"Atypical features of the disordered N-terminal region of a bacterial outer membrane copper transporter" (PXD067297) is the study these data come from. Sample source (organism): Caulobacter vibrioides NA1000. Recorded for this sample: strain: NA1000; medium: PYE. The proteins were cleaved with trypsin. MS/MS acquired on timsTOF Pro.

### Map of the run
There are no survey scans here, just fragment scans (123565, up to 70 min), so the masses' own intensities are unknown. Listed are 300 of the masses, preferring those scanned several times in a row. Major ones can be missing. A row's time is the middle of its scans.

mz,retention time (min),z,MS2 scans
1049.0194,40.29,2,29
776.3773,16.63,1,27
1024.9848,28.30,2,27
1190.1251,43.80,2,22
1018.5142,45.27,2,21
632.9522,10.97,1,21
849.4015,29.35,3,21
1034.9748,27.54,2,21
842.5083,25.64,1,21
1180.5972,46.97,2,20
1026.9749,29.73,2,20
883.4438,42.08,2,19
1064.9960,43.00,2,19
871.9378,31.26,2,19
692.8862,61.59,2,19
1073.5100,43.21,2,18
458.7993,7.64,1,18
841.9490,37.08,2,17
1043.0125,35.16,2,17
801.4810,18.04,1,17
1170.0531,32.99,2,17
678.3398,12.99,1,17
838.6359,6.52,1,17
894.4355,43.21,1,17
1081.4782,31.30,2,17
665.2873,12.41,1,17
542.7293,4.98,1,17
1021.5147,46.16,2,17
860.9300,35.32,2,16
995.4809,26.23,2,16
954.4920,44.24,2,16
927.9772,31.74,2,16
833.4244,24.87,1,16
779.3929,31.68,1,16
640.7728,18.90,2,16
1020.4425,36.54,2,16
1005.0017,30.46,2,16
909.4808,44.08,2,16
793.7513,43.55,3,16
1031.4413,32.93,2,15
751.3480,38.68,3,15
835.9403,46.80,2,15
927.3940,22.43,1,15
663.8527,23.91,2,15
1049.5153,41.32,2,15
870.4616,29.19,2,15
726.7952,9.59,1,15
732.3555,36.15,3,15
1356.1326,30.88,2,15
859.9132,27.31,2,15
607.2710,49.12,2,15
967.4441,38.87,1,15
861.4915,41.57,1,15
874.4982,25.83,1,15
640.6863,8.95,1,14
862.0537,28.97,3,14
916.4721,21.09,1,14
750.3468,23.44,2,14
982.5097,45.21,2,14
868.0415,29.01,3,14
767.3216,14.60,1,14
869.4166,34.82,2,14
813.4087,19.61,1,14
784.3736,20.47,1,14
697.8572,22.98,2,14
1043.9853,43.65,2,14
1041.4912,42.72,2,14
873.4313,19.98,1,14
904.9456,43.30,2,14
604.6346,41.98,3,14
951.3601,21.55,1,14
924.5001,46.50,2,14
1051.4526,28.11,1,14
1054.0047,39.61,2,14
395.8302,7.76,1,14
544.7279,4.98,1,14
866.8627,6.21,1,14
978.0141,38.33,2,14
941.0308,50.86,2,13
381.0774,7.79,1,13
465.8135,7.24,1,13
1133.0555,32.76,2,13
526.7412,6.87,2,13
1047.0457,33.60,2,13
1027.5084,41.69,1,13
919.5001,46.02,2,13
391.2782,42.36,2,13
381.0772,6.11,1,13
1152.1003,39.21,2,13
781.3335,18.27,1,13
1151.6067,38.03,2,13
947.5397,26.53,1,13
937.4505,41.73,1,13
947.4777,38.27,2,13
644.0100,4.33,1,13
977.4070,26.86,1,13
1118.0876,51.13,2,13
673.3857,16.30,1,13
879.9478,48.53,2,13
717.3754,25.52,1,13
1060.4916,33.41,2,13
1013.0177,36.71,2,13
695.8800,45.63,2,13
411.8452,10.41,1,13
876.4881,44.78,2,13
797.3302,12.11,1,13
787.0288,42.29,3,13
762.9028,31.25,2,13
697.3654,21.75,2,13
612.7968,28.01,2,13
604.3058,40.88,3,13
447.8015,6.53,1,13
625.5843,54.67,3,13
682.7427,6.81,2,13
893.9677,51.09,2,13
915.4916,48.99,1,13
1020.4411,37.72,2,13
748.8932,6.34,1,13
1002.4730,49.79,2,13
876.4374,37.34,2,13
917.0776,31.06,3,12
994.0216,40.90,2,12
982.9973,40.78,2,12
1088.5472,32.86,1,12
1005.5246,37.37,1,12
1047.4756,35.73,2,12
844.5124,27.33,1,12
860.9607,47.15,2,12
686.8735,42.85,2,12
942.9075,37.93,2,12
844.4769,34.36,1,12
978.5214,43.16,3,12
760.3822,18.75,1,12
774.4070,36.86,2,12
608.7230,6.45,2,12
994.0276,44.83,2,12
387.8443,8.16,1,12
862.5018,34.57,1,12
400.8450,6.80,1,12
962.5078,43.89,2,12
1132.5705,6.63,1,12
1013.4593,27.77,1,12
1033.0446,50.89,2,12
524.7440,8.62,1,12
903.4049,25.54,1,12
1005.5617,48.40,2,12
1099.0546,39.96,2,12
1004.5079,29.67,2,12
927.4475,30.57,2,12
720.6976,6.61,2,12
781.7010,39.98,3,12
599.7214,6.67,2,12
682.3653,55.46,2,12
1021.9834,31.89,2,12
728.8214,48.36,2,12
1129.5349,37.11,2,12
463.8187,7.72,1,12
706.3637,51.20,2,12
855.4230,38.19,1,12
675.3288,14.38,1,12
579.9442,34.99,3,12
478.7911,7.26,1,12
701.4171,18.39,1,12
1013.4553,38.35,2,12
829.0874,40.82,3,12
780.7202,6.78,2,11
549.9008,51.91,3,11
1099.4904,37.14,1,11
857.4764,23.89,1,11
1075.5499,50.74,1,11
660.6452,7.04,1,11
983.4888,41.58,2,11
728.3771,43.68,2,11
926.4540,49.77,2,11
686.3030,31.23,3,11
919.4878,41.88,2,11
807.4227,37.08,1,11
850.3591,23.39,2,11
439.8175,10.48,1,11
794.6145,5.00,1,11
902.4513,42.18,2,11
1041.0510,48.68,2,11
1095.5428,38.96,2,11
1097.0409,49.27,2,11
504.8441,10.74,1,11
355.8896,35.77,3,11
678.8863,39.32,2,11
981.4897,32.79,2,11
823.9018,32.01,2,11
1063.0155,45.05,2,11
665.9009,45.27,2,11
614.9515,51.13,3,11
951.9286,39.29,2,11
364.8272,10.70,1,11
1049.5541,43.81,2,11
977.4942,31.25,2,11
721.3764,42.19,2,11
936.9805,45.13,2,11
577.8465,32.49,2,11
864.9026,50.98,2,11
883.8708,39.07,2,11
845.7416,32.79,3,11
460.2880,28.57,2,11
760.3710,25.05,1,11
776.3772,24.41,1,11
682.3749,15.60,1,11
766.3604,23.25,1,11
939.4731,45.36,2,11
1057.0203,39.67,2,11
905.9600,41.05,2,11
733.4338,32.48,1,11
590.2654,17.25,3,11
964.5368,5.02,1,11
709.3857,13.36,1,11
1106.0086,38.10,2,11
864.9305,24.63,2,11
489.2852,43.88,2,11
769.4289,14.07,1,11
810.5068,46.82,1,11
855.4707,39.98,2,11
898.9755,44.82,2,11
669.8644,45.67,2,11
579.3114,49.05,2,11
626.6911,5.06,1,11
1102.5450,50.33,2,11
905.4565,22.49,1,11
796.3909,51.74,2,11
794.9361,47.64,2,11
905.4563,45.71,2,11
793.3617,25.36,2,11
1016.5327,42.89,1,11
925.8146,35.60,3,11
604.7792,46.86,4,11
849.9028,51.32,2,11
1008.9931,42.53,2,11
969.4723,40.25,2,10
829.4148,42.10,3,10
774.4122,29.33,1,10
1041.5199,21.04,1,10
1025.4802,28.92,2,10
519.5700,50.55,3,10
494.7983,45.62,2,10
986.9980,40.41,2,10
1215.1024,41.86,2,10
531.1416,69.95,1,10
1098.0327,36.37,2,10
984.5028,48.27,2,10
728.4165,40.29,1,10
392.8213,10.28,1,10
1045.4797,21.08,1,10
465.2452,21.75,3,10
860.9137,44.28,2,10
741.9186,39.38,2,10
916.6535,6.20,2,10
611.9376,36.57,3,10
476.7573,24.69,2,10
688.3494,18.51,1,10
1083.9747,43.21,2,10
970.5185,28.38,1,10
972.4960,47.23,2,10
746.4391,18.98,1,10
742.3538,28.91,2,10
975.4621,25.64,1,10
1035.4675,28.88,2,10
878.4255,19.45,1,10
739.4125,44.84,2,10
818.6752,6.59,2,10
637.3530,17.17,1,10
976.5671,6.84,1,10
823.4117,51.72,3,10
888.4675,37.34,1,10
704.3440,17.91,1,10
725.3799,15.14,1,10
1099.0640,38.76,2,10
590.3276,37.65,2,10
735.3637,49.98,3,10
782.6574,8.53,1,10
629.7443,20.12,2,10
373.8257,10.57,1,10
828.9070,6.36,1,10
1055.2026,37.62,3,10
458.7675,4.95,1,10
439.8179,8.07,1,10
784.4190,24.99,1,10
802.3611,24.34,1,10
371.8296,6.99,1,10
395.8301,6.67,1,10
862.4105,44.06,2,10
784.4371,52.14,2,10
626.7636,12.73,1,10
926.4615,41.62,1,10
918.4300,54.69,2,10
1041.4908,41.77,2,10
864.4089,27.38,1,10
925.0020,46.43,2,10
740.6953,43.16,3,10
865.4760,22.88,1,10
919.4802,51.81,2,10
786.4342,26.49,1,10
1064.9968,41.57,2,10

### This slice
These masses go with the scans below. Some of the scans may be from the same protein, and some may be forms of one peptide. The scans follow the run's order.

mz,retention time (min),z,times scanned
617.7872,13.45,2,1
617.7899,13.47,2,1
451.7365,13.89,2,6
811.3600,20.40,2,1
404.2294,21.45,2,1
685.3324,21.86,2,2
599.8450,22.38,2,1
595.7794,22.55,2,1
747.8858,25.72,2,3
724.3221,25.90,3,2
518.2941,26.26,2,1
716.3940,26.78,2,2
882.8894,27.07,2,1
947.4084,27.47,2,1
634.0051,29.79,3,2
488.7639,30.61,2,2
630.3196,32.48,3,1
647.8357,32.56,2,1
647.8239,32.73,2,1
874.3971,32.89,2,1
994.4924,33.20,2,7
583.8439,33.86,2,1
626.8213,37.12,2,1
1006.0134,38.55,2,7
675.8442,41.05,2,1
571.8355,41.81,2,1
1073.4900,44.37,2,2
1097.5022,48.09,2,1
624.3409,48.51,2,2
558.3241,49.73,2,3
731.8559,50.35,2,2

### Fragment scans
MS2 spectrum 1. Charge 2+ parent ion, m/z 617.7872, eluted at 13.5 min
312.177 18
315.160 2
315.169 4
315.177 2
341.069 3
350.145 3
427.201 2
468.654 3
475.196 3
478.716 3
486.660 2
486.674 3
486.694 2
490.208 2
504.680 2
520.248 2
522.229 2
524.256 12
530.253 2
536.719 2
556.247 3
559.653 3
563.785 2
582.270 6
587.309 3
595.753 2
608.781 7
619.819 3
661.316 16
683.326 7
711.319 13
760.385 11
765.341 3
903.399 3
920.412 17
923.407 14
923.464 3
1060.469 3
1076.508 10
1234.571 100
Proposed sequence: ASGVC(+57.02)VHPDHR - very strong
Marked peaks:
1234.571: precursor
312.177: y2
920.412: y7
661.316: y5
923.407: b9
711.319: b7
524.256: y4
760.385: y6
1076.508: y9
683.326: a7
608.781: precursor-H2O²⁺
582.270: y10²⁺
315.169: b4
903.399: y7-NH3
350.145: internal-HPD
556.247: b6-H2O
475.196: b5
1060.469: b10
427.201: y3

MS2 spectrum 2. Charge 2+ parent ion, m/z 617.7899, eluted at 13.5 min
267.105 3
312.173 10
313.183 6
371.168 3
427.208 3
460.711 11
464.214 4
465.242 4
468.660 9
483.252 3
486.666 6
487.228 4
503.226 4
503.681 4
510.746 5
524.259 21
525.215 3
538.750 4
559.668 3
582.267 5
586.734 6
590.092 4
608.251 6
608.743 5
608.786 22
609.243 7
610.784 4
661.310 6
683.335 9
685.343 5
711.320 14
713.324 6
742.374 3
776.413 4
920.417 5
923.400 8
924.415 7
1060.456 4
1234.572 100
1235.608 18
The same precursor as scan 1 and at about the same time. Recurring here: scan 1's b9, b10, y2, y3, y4, y5, y7 and y10²⁺.
Proposed sequence: ASGVC(+57.02)VHPDHR - very strong
Marked peaks:
1234.572: precursor
608.786: precursor-H2O²⁺
524.259: y4
711.320: b7
460.711: y7²⁺
312.173: y2
923.400: b9
661.310: y5
920.417: y7
582.267: y10²⁺
538.750: y9²⁺
1060.456: b10
427.208: y3
742.374: y6-H2O

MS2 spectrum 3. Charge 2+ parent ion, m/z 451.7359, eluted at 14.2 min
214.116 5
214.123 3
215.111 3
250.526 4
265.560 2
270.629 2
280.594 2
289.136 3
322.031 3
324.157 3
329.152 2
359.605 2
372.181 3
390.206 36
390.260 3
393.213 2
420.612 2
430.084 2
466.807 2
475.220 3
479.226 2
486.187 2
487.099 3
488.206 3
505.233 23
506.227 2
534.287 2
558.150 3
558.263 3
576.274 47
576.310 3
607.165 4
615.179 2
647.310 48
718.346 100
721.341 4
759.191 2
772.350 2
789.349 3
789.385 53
Proposed sequence: IAAAADASGR - very strong
Marked peaks:
718.346: y8
789.385: y9
647.310: y7
576.274: y6
390.206: y4
505.233: y5
214.116: internal-AAA
215.111: y2-NH3
558.263: y6-H2O
324.157: y7²⁺
488.206: y5-NH3
772.350: y9-NH3

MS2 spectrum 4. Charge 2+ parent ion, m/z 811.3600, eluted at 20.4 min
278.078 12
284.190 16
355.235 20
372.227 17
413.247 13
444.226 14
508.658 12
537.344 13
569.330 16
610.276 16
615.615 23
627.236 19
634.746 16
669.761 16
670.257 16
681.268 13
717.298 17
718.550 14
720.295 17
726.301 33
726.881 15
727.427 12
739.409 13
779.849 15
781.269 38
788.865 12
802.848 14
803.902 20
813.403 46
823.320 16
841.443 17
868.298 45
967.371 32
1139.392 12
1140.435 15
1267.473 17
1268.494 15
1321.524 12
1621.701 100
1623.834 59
Proposed sequence: AVLAQGDVSSDEDC(+57.02)R - strong
Marked peaks:
1621.701: precursor
868.298: y7
781.269: y6
726.301: y13²⁺
967.371: y8
355.235: b4
841.443: b9
1267.473: y11
717.298: y13-H2O²⁺
284.190: b3
669.761: y12²⁺
670.257: y12²⁺ iso1
802.848: precursor-NH3²⁺

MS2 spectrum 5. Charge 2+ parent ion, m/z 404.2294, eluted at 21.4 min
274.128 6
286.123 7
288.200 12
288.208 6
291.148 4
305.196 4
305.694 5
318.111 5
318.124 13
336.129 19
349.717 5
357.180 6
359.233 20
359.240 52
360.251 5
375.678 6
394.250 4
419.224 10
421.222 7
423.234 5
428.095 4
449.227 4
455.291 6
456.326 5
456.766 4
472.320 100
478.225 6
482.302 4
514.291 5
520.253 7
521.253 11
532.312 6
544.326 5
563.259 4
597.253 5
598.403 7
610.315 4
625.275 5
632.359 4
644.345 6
Proposed sequence: (-17.03)-QSHLAIR - strong
Marked peaks:
472.320: y4
359.240: y3
336.129: b3
318.124: b3-H2O
288.200: y2
520.253: b5
455.291: y4-NH3
305.196: y5²⁺

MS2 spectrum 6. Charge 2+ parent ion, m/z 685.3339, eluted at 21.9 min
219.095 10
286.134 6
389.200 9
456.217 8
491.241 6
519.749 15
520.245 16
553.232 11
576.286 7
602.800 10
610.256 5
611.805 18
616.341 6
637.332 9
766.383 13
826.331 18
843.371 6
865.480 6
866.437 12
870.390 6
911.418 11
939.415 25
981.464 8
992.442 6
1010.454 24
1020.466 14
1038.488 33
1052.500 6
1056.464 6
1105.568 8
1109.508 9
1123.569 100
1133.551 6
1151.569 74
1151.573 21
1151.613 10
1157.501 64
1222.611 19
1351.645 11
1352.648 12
Proposed sequence: VITDAHQTDGLAE - very strong
Marked peaks:
1123.569: a11
1151.569: b11
1157.501: y11
1038.488: b10
1222.611: b12
611.805: b12²⁺
519.749: b10²⁺
1020.466: b10-H2O
866.437: b8
602.800: b12-H2O²⁺
219.095: y2
389.200: y4
637.332: b6
981.464: b9
576.286: b11²⁺
1056.464: y10
1133.551: b11-H2O
491.241: b9²⁺
870.390: y8

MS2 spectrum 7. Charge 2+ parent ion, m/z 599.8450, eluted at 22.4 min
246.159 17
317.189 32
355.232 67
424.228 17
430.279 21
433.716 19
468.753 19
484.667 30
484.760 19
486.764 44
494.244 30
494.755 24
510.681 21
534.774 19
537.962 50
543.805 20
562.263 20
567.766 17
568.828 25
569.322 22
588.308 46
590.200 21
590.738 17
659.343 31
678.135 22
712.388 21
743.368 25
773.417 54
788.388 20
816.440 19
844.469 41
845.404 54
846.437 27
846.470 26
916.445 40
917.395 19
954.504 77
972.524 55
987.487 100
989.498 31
Proposed sequence: IIQATNQIAAR - very strong
Marked peaks:
954.504: y9-H2O
355.232: b3
972.524: y9
773.417: y7
486.764: y9²⁺
844.469: y8
317.189: y3
430.279: y4
246.159: y2

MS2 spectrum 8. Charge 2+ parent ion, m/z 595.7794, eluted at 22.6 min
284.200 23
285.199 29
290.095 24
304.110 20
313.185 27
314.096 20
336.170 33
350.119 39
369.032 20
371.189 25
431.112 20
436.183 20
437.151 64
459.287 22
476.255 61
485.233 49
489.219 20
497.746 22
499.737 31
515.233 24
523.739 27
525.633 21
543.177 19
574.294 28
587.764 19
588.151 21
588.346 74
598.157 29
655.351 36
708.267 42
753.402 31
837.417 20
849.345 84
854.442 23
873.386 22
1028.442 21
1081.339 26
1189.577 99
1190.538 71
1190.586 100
Proposed sequence: AVLAQGDVSSDE - strong
Marked peaks:
437.151: y4
708.267: y7
350.119: y3
655.351: b7
284.200: b3

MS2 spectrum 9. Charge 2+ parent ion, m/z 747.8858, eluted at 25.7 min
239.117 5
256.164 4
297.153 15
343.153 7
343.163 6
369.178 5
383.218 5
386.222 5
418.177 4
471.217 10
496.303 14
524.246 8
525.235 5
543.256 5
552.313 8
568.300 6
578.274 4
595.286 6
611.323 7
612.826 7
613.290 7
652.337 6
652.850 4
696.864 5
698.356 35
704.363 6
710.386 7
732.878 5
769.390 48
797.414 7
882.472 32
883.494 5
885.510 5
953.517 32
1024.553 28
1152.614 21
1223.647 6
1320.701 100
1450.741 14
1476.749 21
Proposed sequence: SSPAQAALASDIAHR - very strong
Marked peaks:
1320.701: y13
769.390: y7
698.356: y6
953.517: y9
882.472: y8
1024.553: y10
1152.614: y11
297.153: internal-PAQ
496.303: y4
471.217: b5
524.246: b6-H2O
552.313: internal-PAQAAL
797.414: b9
613.290: b7
611.323: y5
343.163: b4
595.286: b7-H2O
652.337: y13-NH3²⁺
1223.647: y12
568.300: y11-NH3²⁺
704.363: y14²⁺
525.235: b6-NH3
383.218: y3
256.164: internal-AAL

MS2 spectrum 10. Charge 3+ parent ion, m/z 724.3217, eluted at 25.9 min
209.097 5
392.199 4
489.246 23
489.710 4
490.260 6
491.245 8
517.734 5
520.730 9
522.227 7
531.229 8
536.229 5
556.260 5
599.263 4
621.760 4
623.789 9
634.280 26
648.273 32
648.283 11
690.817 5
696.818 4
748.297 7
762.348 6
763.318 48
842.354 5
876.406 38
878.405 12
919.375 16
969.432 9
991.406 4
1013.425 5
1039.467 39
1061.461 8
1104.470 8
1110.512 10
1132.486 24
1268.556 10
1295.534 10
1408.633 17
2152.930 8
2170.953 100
Proposed sequence: YDKEGPGGDAAAYINC(+57.02)PMNK - strong
Marked peaks:
2170.953: precursor
763.318: y6
1039.467: y8
876.406: y7
1132.486: b12
489.246: y4
1408.633: b14
919.375: b9
648.283: b13²⁺
1110.512: y9
1295.534: b13
531.229: b11²⁺
1061.461: b11
522.227: b11-H2O²⁺
536.229: b4
392.199: y3

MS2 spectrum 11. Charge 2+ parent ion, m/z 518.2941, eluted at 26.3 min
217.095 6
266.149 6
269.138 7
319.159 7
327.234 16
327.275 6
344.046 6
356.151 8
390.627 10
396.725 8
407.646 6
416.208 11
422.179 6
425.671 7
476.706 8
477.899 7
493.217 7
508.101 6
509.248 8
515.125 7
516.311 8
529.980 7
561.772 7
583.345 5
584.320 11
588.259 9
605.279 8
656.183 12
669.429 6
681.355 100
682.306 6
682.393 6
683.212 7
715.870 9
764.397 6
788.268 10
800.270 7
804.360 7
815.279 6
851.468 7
Proposed sequence: IAGLPPAPDGK - weak
Marked peaks:
681.355: y7
416.208: y4
851.468: y9
319.159: y3
266.149: internal-PPA

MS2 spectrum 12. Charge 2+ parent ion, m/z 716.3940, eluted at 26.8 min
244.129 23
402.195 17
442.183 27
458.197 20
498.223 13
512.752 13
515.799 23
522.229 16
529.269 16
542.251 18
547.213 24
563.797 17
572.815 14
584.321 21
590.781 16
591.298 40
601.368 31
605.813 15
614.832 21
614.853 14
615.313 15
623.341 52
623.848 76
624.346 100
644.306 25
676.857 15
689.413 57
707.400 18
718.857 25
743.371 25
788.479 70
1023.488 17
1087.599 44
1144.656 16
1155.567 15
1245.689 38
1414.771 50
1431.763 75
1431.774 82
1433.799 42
Proposed sequence: SVTGGNQVSQTILK - strong
Marked peaks:
624.346: y12²⁺ iso2
1431.774: precursor
623.848: y12²⁺ iso1
788.479: y7
689.413: y6
623.341: y12²⁺
1087.599: y10
1245.689: y12
644.306: b7
743.371: b8
515.799: y9²⁺
614.832: y12-NH3²⁺
707.400: precursor-H2O²⁺
402.195: b5
1155.567: b12-NH3
572.815: y11²⁺
498.223: b6-H2O

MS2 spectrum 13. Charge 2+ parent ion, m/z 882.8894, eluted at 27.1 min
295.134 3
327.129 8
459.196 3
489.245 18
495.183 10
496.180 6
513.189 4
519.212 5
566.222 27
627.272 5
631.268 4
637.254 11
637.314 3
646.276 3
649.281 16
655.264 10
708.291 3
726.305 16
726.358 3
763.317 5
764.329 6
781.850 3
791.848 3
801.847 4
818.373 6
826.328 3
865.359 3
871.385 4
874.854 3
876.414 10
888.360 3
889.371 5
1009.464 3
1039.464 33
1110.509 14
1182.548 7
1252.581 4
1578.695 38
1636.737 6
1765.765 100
Compared with scan 10, this peptide measures about 406.18 Da lighter. Shared peaks include scan 10's y4, y6, y7, y8 and y9. Moved by the same mass: scan 10's b9 to 513.189 (b6 here), b12 to 726.305 (b9 here), b13 to 889.371 (b10 here).
Proposed sequence: EGPGGDAAAYINC(+57.02)PMNK - very strong
Marked peaks:
1578.695: y15
1039.464: y8
566.222: b7-H2O
489.245: y4
726.305: b9
649.281: y5
1110.509: y9
637.254: b8-H2O
655.264: b8
495.183: b6-H2O
876.414: y7
327.129: internal-PGGD
818.373: y16²⁺
763.317: y6
627.272: a8
889.371: b10
1252.581: y11
513.189: b6
708.291: b9-H2O

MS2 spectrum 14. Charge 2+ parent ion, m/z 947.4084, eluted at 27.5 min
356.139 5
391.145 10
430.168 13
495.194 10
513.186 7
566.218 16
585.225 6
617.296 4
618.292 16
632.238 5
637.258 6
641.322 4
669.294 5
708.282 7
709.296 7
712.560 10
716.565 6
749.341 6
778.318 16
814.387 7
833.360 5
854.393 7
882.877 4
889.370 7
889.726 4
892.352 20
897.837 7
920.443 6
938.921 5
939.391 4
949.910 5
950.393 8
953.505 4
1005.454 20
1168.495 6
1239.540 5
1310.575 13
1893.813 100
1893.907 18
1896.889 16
Against scan 13, the neutral mass is about 129.04 Da heavier. Recurring here: that scan's b6 and b10. Moved by the same mass: scan 13's y4 to 618.292 (y5 here), y5 to 778.318 (y6 here), y6 to 892.352 (y7 here), y7 to 1005.454 (y8 here), y8 to 1168.495 (y9 here).
Proposed sequence: EGPGGDAAAYINC(+57.02)PMNKE - very strong
Marked peaks:
892.352: y7
1005.454: y8
618.292: y5
778.318: y6
566.218: b7-H2O
1310.575: y11
513.186: b6
889.370: b10
708.282: b9-H2O
854.393: y16²⁺
1168.495: y9
637.258: b8-H2O
1239.540: y10
882.877: y17²⁺

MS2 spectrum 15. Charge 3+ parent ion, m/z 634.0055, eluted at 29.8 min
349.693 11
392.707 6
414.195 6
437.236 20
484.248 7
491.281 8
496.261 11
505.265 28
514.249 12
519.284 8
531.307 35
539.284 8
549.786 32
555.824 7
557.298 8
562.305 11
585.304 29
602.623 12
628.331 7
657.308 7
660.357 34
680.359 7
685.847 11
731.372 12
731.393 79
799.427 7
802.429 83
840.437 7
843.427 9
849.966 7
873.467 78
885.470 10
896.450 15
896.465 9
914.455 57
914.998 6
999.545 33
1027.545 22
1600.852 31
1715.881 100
Proposed sequence: ALDGGKPSTSLAAAEDVVAK - very strong
Marked peaks:
1715.881: y18
802.429: y8
731.393: y7
873.467: y9
914.455: b10
531.307: y5
660.357: y6
999.545: a11
549.786: b12²⁺
1600.852: y17
585.304: b13²⁺
505.265: b11-H2O²⁺
1027.545: b11
437.236: y9²⁺
896.450: b10-H2O
628.331: precursor-NH3³⁺
392.707: y8-H2O²⁺
414.195: b5
914.998: y19²⁺

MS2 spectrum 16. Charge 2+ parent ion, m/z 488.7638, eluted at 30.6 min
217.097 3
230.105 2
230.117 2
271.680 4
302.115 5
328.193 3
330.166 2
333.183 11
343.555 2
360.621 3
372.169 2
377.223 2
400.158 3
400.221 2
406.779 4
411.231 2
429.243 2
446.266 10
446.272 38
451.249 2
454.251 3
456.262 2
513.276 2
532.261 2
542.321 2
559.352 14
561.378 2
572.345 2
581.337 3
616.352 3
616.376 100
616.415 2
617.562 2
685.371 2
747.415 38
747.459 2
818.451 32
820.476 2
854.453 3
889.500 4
Proposed sequence: SAAMGLLTGR - very strong
Marked peaks:
616.376: y6
747.415: y7
446.272: y4
818.451: y8
559.352: y5
333.183: y3
889.500: y9
400.158: b5-H2O
230.117: b3
542.321: y5-NH3
429.243: y4-NH3

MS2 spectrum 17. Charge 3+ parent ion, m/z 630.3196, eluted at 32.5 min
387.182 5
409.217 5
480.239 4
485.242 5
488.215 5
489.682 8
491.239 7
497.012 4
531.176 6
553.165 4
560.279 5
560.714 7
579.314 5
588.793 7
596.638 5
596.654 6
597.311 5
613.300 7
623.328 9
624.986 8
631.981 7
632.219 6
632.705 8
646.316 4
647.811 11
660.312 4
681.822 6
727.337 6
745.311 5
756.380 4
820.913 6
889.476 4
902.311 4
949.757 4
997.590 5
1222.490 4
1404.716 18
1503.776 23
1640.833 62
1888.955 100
Proposed sequence: TFHVLDRPVC(+57.02)STLMGR - strong
Marked peaks:
1640.833: y14
1503.776: y13
1404.716: y12
647.811: b11-H2O²⁺
588.793: y10²⁺
613.300: b10²⁺
820.913: y14²⁺
485.242: b4
560.279: y5-NH3
596.638: y15³⁺
646.316: y11²⁺

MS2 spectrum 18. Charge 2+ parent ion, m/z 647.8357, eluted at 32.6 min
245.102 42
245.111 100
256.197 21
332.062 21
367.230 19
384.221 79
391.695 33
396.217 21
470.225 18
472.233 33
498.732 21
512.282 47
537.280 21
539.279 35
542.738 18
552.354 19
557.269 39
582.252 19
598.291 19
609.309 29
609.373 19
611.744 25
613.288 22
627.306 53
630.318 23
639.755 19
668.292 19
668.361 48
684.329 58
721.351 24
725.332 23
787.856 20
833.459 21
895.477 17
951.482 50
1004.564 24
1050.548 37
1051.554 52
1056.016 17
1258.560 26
Proposed sequence: AQIAQDGPIGVPE - very strong
Marked peaks:
245.111: y2
384.221: b4
684.329: b7
627.306: b6
951.482: b10
668.361: y7
512.282: b5
1050.548: b11
367.230: internal-PIGV

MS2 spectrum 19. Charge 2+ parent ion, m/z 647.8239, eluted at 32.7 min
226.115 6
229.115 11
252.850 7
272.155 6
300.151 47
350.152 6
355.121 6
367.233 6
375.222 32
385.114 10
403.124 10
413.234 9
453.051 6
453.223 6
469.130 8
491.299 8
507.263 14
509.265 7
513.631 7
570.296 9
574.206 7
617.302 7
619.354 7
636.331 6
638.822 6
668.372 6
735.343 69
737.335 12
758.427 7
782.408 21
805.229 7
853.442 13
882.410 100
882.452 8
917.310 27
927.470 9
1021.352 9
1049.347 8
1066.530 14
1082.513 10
Proposed sequence: IDALFNNAGMTK - strong
Marked peaks:
882.410: y8
735.343: y7
300.151: b3
1066.530: y10
507.263: y5
229.115: b2
413.234: b4
638.822: precursor-H2O²⁺

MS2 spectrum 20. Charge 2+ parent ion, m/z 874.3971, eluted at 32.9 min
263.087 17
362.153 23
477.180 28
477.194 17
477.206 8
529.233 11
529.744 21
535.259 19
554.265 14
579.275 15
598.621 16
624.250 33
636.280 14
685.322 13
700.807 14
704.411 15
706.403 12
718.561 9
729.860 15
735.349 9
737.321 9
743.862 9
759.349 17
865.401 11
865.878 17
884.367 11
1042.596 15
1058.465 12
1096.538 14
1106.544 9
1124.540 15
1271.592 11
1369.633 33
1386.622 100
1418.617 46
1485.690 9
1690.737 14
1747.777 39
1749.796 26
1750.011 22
Proposed sequence: ETVPVNHSPYFDVDE - very strong
Marked peaks:
1386.622: b12
1418.617: y12
1747.777: precursor
1369.633: b12-NH3
624.250: y5
477.180: y4
362.153: y3
535.259: internal-PVNHS
759.349: y13²⁺
865.878: precursor-NH3²⁺
477.194: internal-FDVD
263.087: y2
1124.540: b10
1096.538: a10
554.265: b10-NH3²⁺
700.807: y12-H2O²⁺
865.401: precursor-H2O²⁺
1271.592: b11
884.367: y7
1485.690: b13
1106.544: b10-H2O

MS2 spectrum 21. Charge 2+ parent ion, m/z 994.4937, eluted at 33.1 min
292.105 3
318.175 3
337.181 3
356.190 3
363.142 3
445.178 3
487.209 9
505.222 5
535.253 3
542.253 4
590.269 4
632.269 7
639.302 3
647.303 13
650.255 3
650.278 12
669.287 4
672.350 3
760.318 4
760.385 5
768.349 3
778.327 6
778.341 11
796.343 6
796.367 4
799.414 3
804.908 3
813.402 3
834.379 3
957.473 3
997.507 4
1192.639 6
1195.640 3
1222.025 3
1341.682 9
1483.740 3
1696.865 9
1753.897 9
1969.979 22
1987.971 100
Proposed sequence: TTNSTYQPVHVIGGGLAGSE - strong
Marked peaks:
1987.971: precursor
647.303: y8
650.278: b6-H2O
778.341: b7-H2O
487.209: b5-H2O
1753.897: b18
1341.682: b12
1696.865: b17
796.343: b7
1192.639: y13
505.222: b5
760.385: y9
590.269: y7
768.349: a7
813.402: b16²⁺
804.908: b16-NH3²⁺
1483.740: y15

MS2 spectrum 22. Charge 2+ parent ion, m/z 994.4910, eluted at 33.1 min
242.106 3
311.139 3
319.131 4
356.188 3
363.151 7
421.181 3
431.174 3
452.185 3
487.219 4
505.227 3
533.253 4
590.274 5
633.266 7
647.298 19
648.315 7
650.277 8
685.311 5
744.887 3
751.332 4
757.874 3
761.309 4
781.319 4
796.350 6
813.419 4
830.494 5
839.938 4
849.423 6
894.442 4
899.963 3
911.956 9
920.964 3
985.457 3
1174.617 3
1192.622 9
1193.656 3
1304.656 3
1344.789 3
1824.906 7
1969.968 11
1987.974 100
Same precursor as scan 21 and at about the same time. The peaks in common include scan 21's b5, b7, b16²⁺, y7, y8 and y13.
Proposed sequence: TTNSTYQPVHVIGGGLAGSE - strong
Marked peaks:
1987.974: precursor
647.298: y8
1192.622: y13
911.956: b19-H2O²⁺
650.277: b6-H2O
363.151: y4
796.350: b7
590.274: y7
487.219: b5-H2O
813.419: b16²⁺
533.253: y6
839.938: b17-H2O²⁺
505.227: b5
920.964: b19²⁺
1174.617: y13-H2O

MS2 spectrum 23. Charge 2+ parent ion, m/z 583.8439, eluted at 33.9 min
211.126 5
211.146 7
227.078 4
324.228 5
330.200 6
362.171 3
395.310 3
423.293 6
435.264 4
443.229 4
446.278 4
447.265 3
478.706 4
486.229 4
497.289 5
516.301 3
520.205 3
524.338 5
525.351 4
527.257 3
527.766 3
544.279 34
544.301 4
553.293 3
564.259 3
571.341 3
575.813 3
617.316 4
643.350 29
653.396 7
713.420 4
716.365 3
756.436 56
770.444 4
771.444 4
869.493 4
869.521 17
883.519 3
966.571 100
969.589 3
Proposed sequence: TVPLLVTNPGR - very strong
Marked peaks:
966.571: y9
756.436: y7
544.279: y5
643.350: y6
869.521: y8
211.146: internal-PL
423.293: internal-VPLL
524.338: b5
324.228: internal-PLL
435.264: y8²⁺
443.229: y4
527.257: y5-NH3

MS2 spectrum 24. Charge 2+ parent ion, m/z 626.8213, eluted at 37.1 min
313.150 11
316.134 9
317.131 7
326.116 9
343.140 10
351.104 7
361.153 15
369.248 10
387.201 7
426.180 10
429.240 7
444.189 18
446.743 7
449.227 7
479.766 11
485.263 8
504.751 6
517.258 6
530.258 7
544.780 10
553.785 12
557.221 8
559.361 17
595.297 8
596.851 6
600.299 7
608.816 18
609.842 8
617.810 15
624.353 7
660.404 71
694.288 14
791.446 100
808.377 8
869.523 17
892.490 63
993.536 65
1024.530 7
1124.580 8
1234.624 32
Proposed sequence: GAMTTMTLSLAR - very strong
Marked peaks:
791.446: y7
660.404: y6
993.536: y9
892.490: y8
444.189: b5-H2O
559.361: y5
361.153: b4
617.810: precursor-H2O²⁺
694.288: b7
553.785: y10-H2O²⁺
343.140: b4-H2O
1124.580: y10
429.240: y4-NH3
446.743: y8²⁺

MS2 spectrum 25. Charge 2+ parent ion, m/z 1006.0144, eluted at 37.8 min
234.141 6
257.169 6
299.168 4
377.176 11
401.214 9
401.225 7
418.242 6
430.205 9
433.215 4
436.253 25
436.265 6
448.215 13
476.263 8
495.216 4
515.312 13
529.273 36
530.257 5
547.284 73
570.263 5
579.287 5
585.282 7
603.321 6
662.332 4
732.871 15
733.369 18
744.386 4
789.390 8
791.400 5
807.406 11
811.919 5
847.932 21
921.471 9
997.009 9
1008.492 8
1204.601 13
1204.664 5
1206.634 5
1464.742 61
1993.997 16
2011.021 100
Proposed sequence: VAFTQPYPVTYNDPALSK - strong
Marked peaks:
547.284: b5
1464.742: y13
529.273: b5-H2O
733.369: y13²⁺ iso1
732.871: y13²⁺
515.312: y5
1204.601: y11
448.215: internal-AFTQ
807.406: b7
997.009: precursor-H2O²⁺
401.214: b4-H2O
789.390: b7-H2O
1008.492: y9
234.141: y2
530.257: b5-NH3
744.386: y7

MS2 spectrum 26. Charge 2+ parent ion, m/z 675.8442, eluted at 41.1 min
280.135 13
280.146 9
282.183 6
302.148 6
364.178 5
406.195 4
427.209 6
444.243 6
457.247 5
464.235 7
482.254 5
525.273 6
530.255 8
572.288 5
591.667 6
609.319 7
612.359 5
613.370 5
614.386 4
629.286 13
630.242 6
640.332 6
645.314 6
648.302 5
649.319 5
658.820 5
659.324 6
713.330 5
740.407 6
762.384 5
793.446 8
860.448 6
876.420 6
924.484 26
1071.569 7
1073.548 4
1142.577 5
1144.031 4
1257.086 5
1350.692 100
Proposed sequence: AHAFMALDYLAK - very strong
Marked peaks:
1350.692: precursor
924.484: y8
629.286: b6
280.135: b3
793.446: y7
1071.569: y9
609.319: y5
427.209: b4
640.332: y11²⁺
1142.577: y10

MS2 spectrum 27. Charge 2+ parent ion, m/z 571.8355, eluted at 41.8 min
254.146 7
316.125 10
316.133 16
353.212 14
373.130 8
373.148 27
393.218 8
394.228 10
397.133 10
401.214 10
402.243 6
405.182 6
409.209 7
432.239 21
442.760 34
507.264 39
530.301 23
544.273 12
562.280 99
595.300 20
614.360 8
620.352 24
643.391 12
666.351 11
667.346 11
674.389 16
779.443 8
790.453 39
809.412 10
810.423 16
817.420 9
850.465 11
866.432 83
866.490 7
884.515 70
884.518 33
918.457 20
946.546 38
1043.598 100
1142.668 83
Proposed sequence: VPGVFIQLGGR - very strong
Marked peaks:
1043.598: y10
1142.668: precursor
790.453: y7
946.546: y9
530.301: y5
353.212: b4
643.391: y6
401.214: internal-PGVF
254.146: b3
402.243: y4

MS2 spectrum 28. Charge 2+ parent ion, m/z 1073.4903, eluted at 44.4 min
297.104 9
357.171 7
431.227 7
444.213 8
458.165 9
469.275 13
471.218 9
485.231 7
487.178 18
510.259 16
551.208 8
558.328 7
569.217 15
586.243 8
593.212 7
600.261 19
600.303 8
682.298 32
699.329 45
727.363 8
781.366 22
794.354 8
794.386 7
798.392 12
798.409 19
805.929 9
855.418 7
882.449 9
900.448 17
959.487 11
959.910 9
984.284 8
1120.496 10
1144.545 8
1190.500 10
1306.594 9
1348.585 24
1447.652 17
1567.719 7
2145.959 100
Proposed sequence: VDDNAALVTGAEDFSMYAEK - strong
Marked peaks:
2145.959: precursor
699.329: b7
682.298: b7-NH3
1348.585: y12
781.366: b8-NH3
1447.652: y13
510.259: y4
569.217: b6-NH3
798.392: b8
1190.500: y10
586.243: b6

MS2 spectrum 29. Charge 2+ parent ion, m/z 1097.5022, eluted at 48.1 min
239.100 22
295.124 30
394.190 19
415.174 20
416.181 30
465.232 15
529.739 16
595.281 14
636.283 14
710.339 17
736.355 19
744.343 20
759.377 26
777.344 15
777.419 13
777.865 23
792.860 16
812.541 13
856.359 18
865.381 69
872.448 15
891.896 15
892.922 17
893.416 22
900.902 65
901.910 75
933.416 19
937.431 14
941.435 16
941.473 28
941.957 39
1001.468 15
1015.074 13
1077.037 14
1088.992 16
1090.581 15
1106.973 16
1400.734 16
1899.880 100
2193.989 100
Proposed sequence: ETVPVNHSPYFDVDEAVFE - weak
Marked peaks:
1899.880: b17
2193.989: precursor
865.381: b15²⁺
900.902: b16²⁺
295.124: y2
759.377: b7-H2O
394.190: y3
941.435: b17-H2O²⁺
1088.992: precursor-NH3²⁺
465.232: y4
891.896: b16-H2O²⁺

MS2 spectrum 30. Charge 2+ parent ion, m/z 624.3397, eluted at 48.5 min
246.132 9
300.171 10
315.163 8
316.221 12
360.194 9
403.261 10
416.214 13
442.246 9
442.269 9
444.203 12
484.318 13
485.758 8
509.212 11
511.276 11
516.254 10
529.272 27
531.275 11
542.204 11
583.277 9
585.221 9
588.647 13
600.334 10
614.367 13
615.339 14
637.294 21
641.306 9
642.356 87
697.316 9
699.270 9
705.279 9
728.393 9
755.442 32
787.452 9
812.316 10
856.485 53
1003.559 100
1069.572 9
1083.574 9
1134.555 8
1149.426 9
Proposed sequence: LMFTILRPGEA - very strong
Marked peaks:
1003.559: y9
642.356: y6
856.485: y8
755.442: y7
529.272: y5
615.339: precursor-H2O²⁺

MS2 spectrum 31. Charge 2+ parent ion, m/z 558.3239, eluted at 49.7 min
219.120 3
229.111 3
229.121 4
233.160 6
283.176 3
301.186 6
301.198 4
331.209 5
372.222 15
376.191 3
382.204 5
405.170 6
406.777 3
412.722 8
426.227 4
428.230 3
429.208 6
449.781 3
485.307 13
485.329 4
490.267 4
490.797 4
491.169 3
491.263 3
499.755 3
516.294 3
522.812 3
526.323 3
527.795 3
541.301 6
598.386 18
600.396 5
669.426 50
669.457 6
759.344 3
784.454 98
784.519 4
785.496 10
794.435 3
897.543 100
Proposed sequence: AFIDALLAGPK - very strong
Marked peaks:
897.543: y9
784.454: y8
669.426: y7
598.386: y6
372.222: y4
485.307: y5
301.186: y3
429.208: b4-H2O
283.176: y3-H2O
522.812: y10²⁺

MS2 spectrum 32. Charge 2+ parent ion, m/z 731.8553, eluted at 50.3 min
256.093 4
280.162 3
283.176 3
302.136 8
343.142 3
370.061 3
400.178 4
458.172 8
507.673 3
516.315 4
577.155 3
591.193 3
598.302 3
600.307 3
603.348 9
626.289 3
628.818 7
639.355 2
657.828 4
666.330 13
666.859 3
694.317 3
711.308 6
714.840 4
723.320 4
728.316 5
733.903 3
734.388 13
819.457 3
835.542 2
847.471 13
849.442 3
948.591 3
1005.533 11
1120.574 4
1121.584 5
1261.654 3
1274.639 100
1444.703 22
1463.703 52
Proposed sequence: MGPGDGTLMSDLLR - very strong
Marked peaks:
1274.639: y12
734.388: y6
847.471: y7
666.330: y13²⁺
1005.533: y9
603.348: y5
458.172: b5
628.818: y12-H2O²⁺
711.308: b8-H2O
1121.584: y10 iso1
516.315: y4
1120.574: y10
657.828: y13-NH3²⁺
343.142: b4

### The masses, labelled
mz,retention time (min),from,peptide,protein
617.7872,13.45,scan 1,ASGVC(+57.02)VHPDHR,Acetyltransferase (A0A0H3CCY3)
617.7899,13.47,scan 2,ASGVC(+57.02)VHPDHR,Acetyltransferase (A0A0H3CCY3)
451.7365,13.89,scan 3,IAAAADASGR,D-xylose 1-dehydrogenase (A0A0H3C9W0)
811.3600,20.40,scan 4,AVLAQGDVSSDEDC(+57.02)R,D-xylose 1-dehydrogenase (A0A0H3C9W0)
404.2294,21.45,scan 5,(-17.03)-QSHLAIR,Acetyltransferase (A0A0H3CCY3)
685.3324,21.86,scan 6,VITDAHQTDGLAE,trmFO
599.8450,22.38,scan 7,IIQATNQIAAR,N-acyl-L-amino acid amidohydrolase (A0A0H3C9C6)
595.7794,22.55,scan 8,AVLAQGDVSSDE,D-xylose 1-dehydrogenase (A0A0H3C9W0)
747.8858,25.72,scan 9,SSPAQAALASDIAHR,Conserved hypothetical cytosolic protein (A0A0H3C5N5)
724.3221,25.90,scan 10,YDKEGPGGDAAAYINC(+57.02)PMNK,trmFO
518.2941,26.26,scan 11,IAGLPPAPDGK (uncertain),"trmFO, if the peptide is right"
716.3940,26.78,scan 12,SVTGGNQVSQTILK,Zinc ribbon domain protein (A0A0H3CA43)
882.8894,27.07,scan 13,EGPGGDAAAYINC(+57.02)PMNK,trmFO
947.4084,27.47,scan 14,EGPGGDAAAYINC(+57.02)PMNKE,trmFO
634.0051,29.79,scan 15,ALDGGKPSTSLAAAEDVVAK,Zinc ribbon domain protein (A0A0H3CA43)
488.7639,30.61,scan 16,SAAMGLLTGR,trmFO
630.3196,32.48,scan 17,TFHVLDRPVC(+57.02)STLMGR,Acetyltransferase (A0A0H3CCY3)
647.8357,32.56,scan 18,AQIAQDGPIGVPE,Conserved hypothetical cytosolic protein (A0A0H3C5N5)
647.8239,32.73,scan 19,IDALFNNAGMTK,D-xylose 1-dehydrogenase (A0A0H3C9W0)
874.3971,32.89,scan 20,ETVPVNHSPYFDVDE,N-acyl-L-amino acid amidohydrolase (A0A0H3C9C6)
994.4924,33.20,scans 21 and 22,TTNSTYQPVHVIGGGLAGSE,trmFO
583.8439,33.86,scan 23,TVPLLVTNPGR,Zinc ribbon domain protein (A0A0H3CA43)
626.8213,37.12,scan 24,GAMTTMTLSLAR,D-xylose 1-dehydrogenase (A0A0H3C9W0)
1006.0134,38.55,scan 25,VAFTQPYPVTYNDPALSK,N-acyl-L-amino acid amidohydrolase (A0A0H3C9C6)
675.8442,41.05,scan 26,AHAFMALDYLAK,N-acyl-L-amino acid amidohydrolase (A0A0H3C9C6)
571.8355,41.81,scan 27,VPGVFIQLGGR,N-acyl-L-amino acid amidohydrolase (A0A0H3C9C6)
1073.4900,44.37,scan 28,VDDNAALVTGAEDFSMYAEK,N-acyl-L-amino acid amidohydrolase (A0A0H3C9C6)
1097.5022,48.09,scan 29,ETVPVNHSPYFDVDEAVFE (only a guess),"N-acyl-L-amino acid amidohydrolase (A0A0H3C9C6), if the peptide is right"
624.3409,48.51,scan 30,LMFTILRPGEA,Acetyltransferase (A0A0H3CCY3)
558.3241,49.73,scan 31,AFIDALLAGPK,trmFO
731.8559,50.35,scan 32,MGPGDGTLMSDLLR,Conserved hypothetical cytosolic protein (A0A0H3C5N5)

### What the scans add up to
- Scans 1, 2, 5, 17 and 30: 4 peptides of Acetyltransferase (CCNA_02731, A0A0H3CCY3). These scans cover residues 2-24, 160-170 and 219-229 of its 229 residues.
- Scans 3, 4, 8, 19 and 24: 5 peptides of D-xylose 1-dehydrogenase (CCNA_02738, A0A0H3C9W0). These scans cover residues 67-81, 83-104 and 174-185 of its 273 residues.
- Scans 6, 10, 13, 14, 16, 21, 22 and 31: 7 peptides of Methylenetetrahydrofolate--tRNA-(uracil-5-)-methyltransferase TrmFO (trmFO, Q9A566). These scans cover residues 2-21, 47-59, 200-220, 224-234 and 373-382 of its 474 residues. Scan 11 may belong here too.
- Scans 7, 20, 25, 26, 27 and 28: 6 peptides of N-acyl-L-amino acid amidohydrolase (CCNA_02540, A0A0H3C9C6). These scans cover residues 252-262, 329-346, 360-390, 397-411 and 420-431 of its 432 residues. Scan 29 may belong here too.
- Scans 9, 18 and 32: 3 peptides of Conserved hypothetical cytosolic protein (CCNA_00524, A0A0H3C5N5). These scans cover residues 9-21, 83-96 and 227-241 of its 374 residues.
- Scans 12, 15 and 23: 3 peptides of Zinc ribbon domain protein (CCNA_02211, A0A0H3CA43). These scans cover residues 81-91, 130-149 and 234-247 of its 380 residues.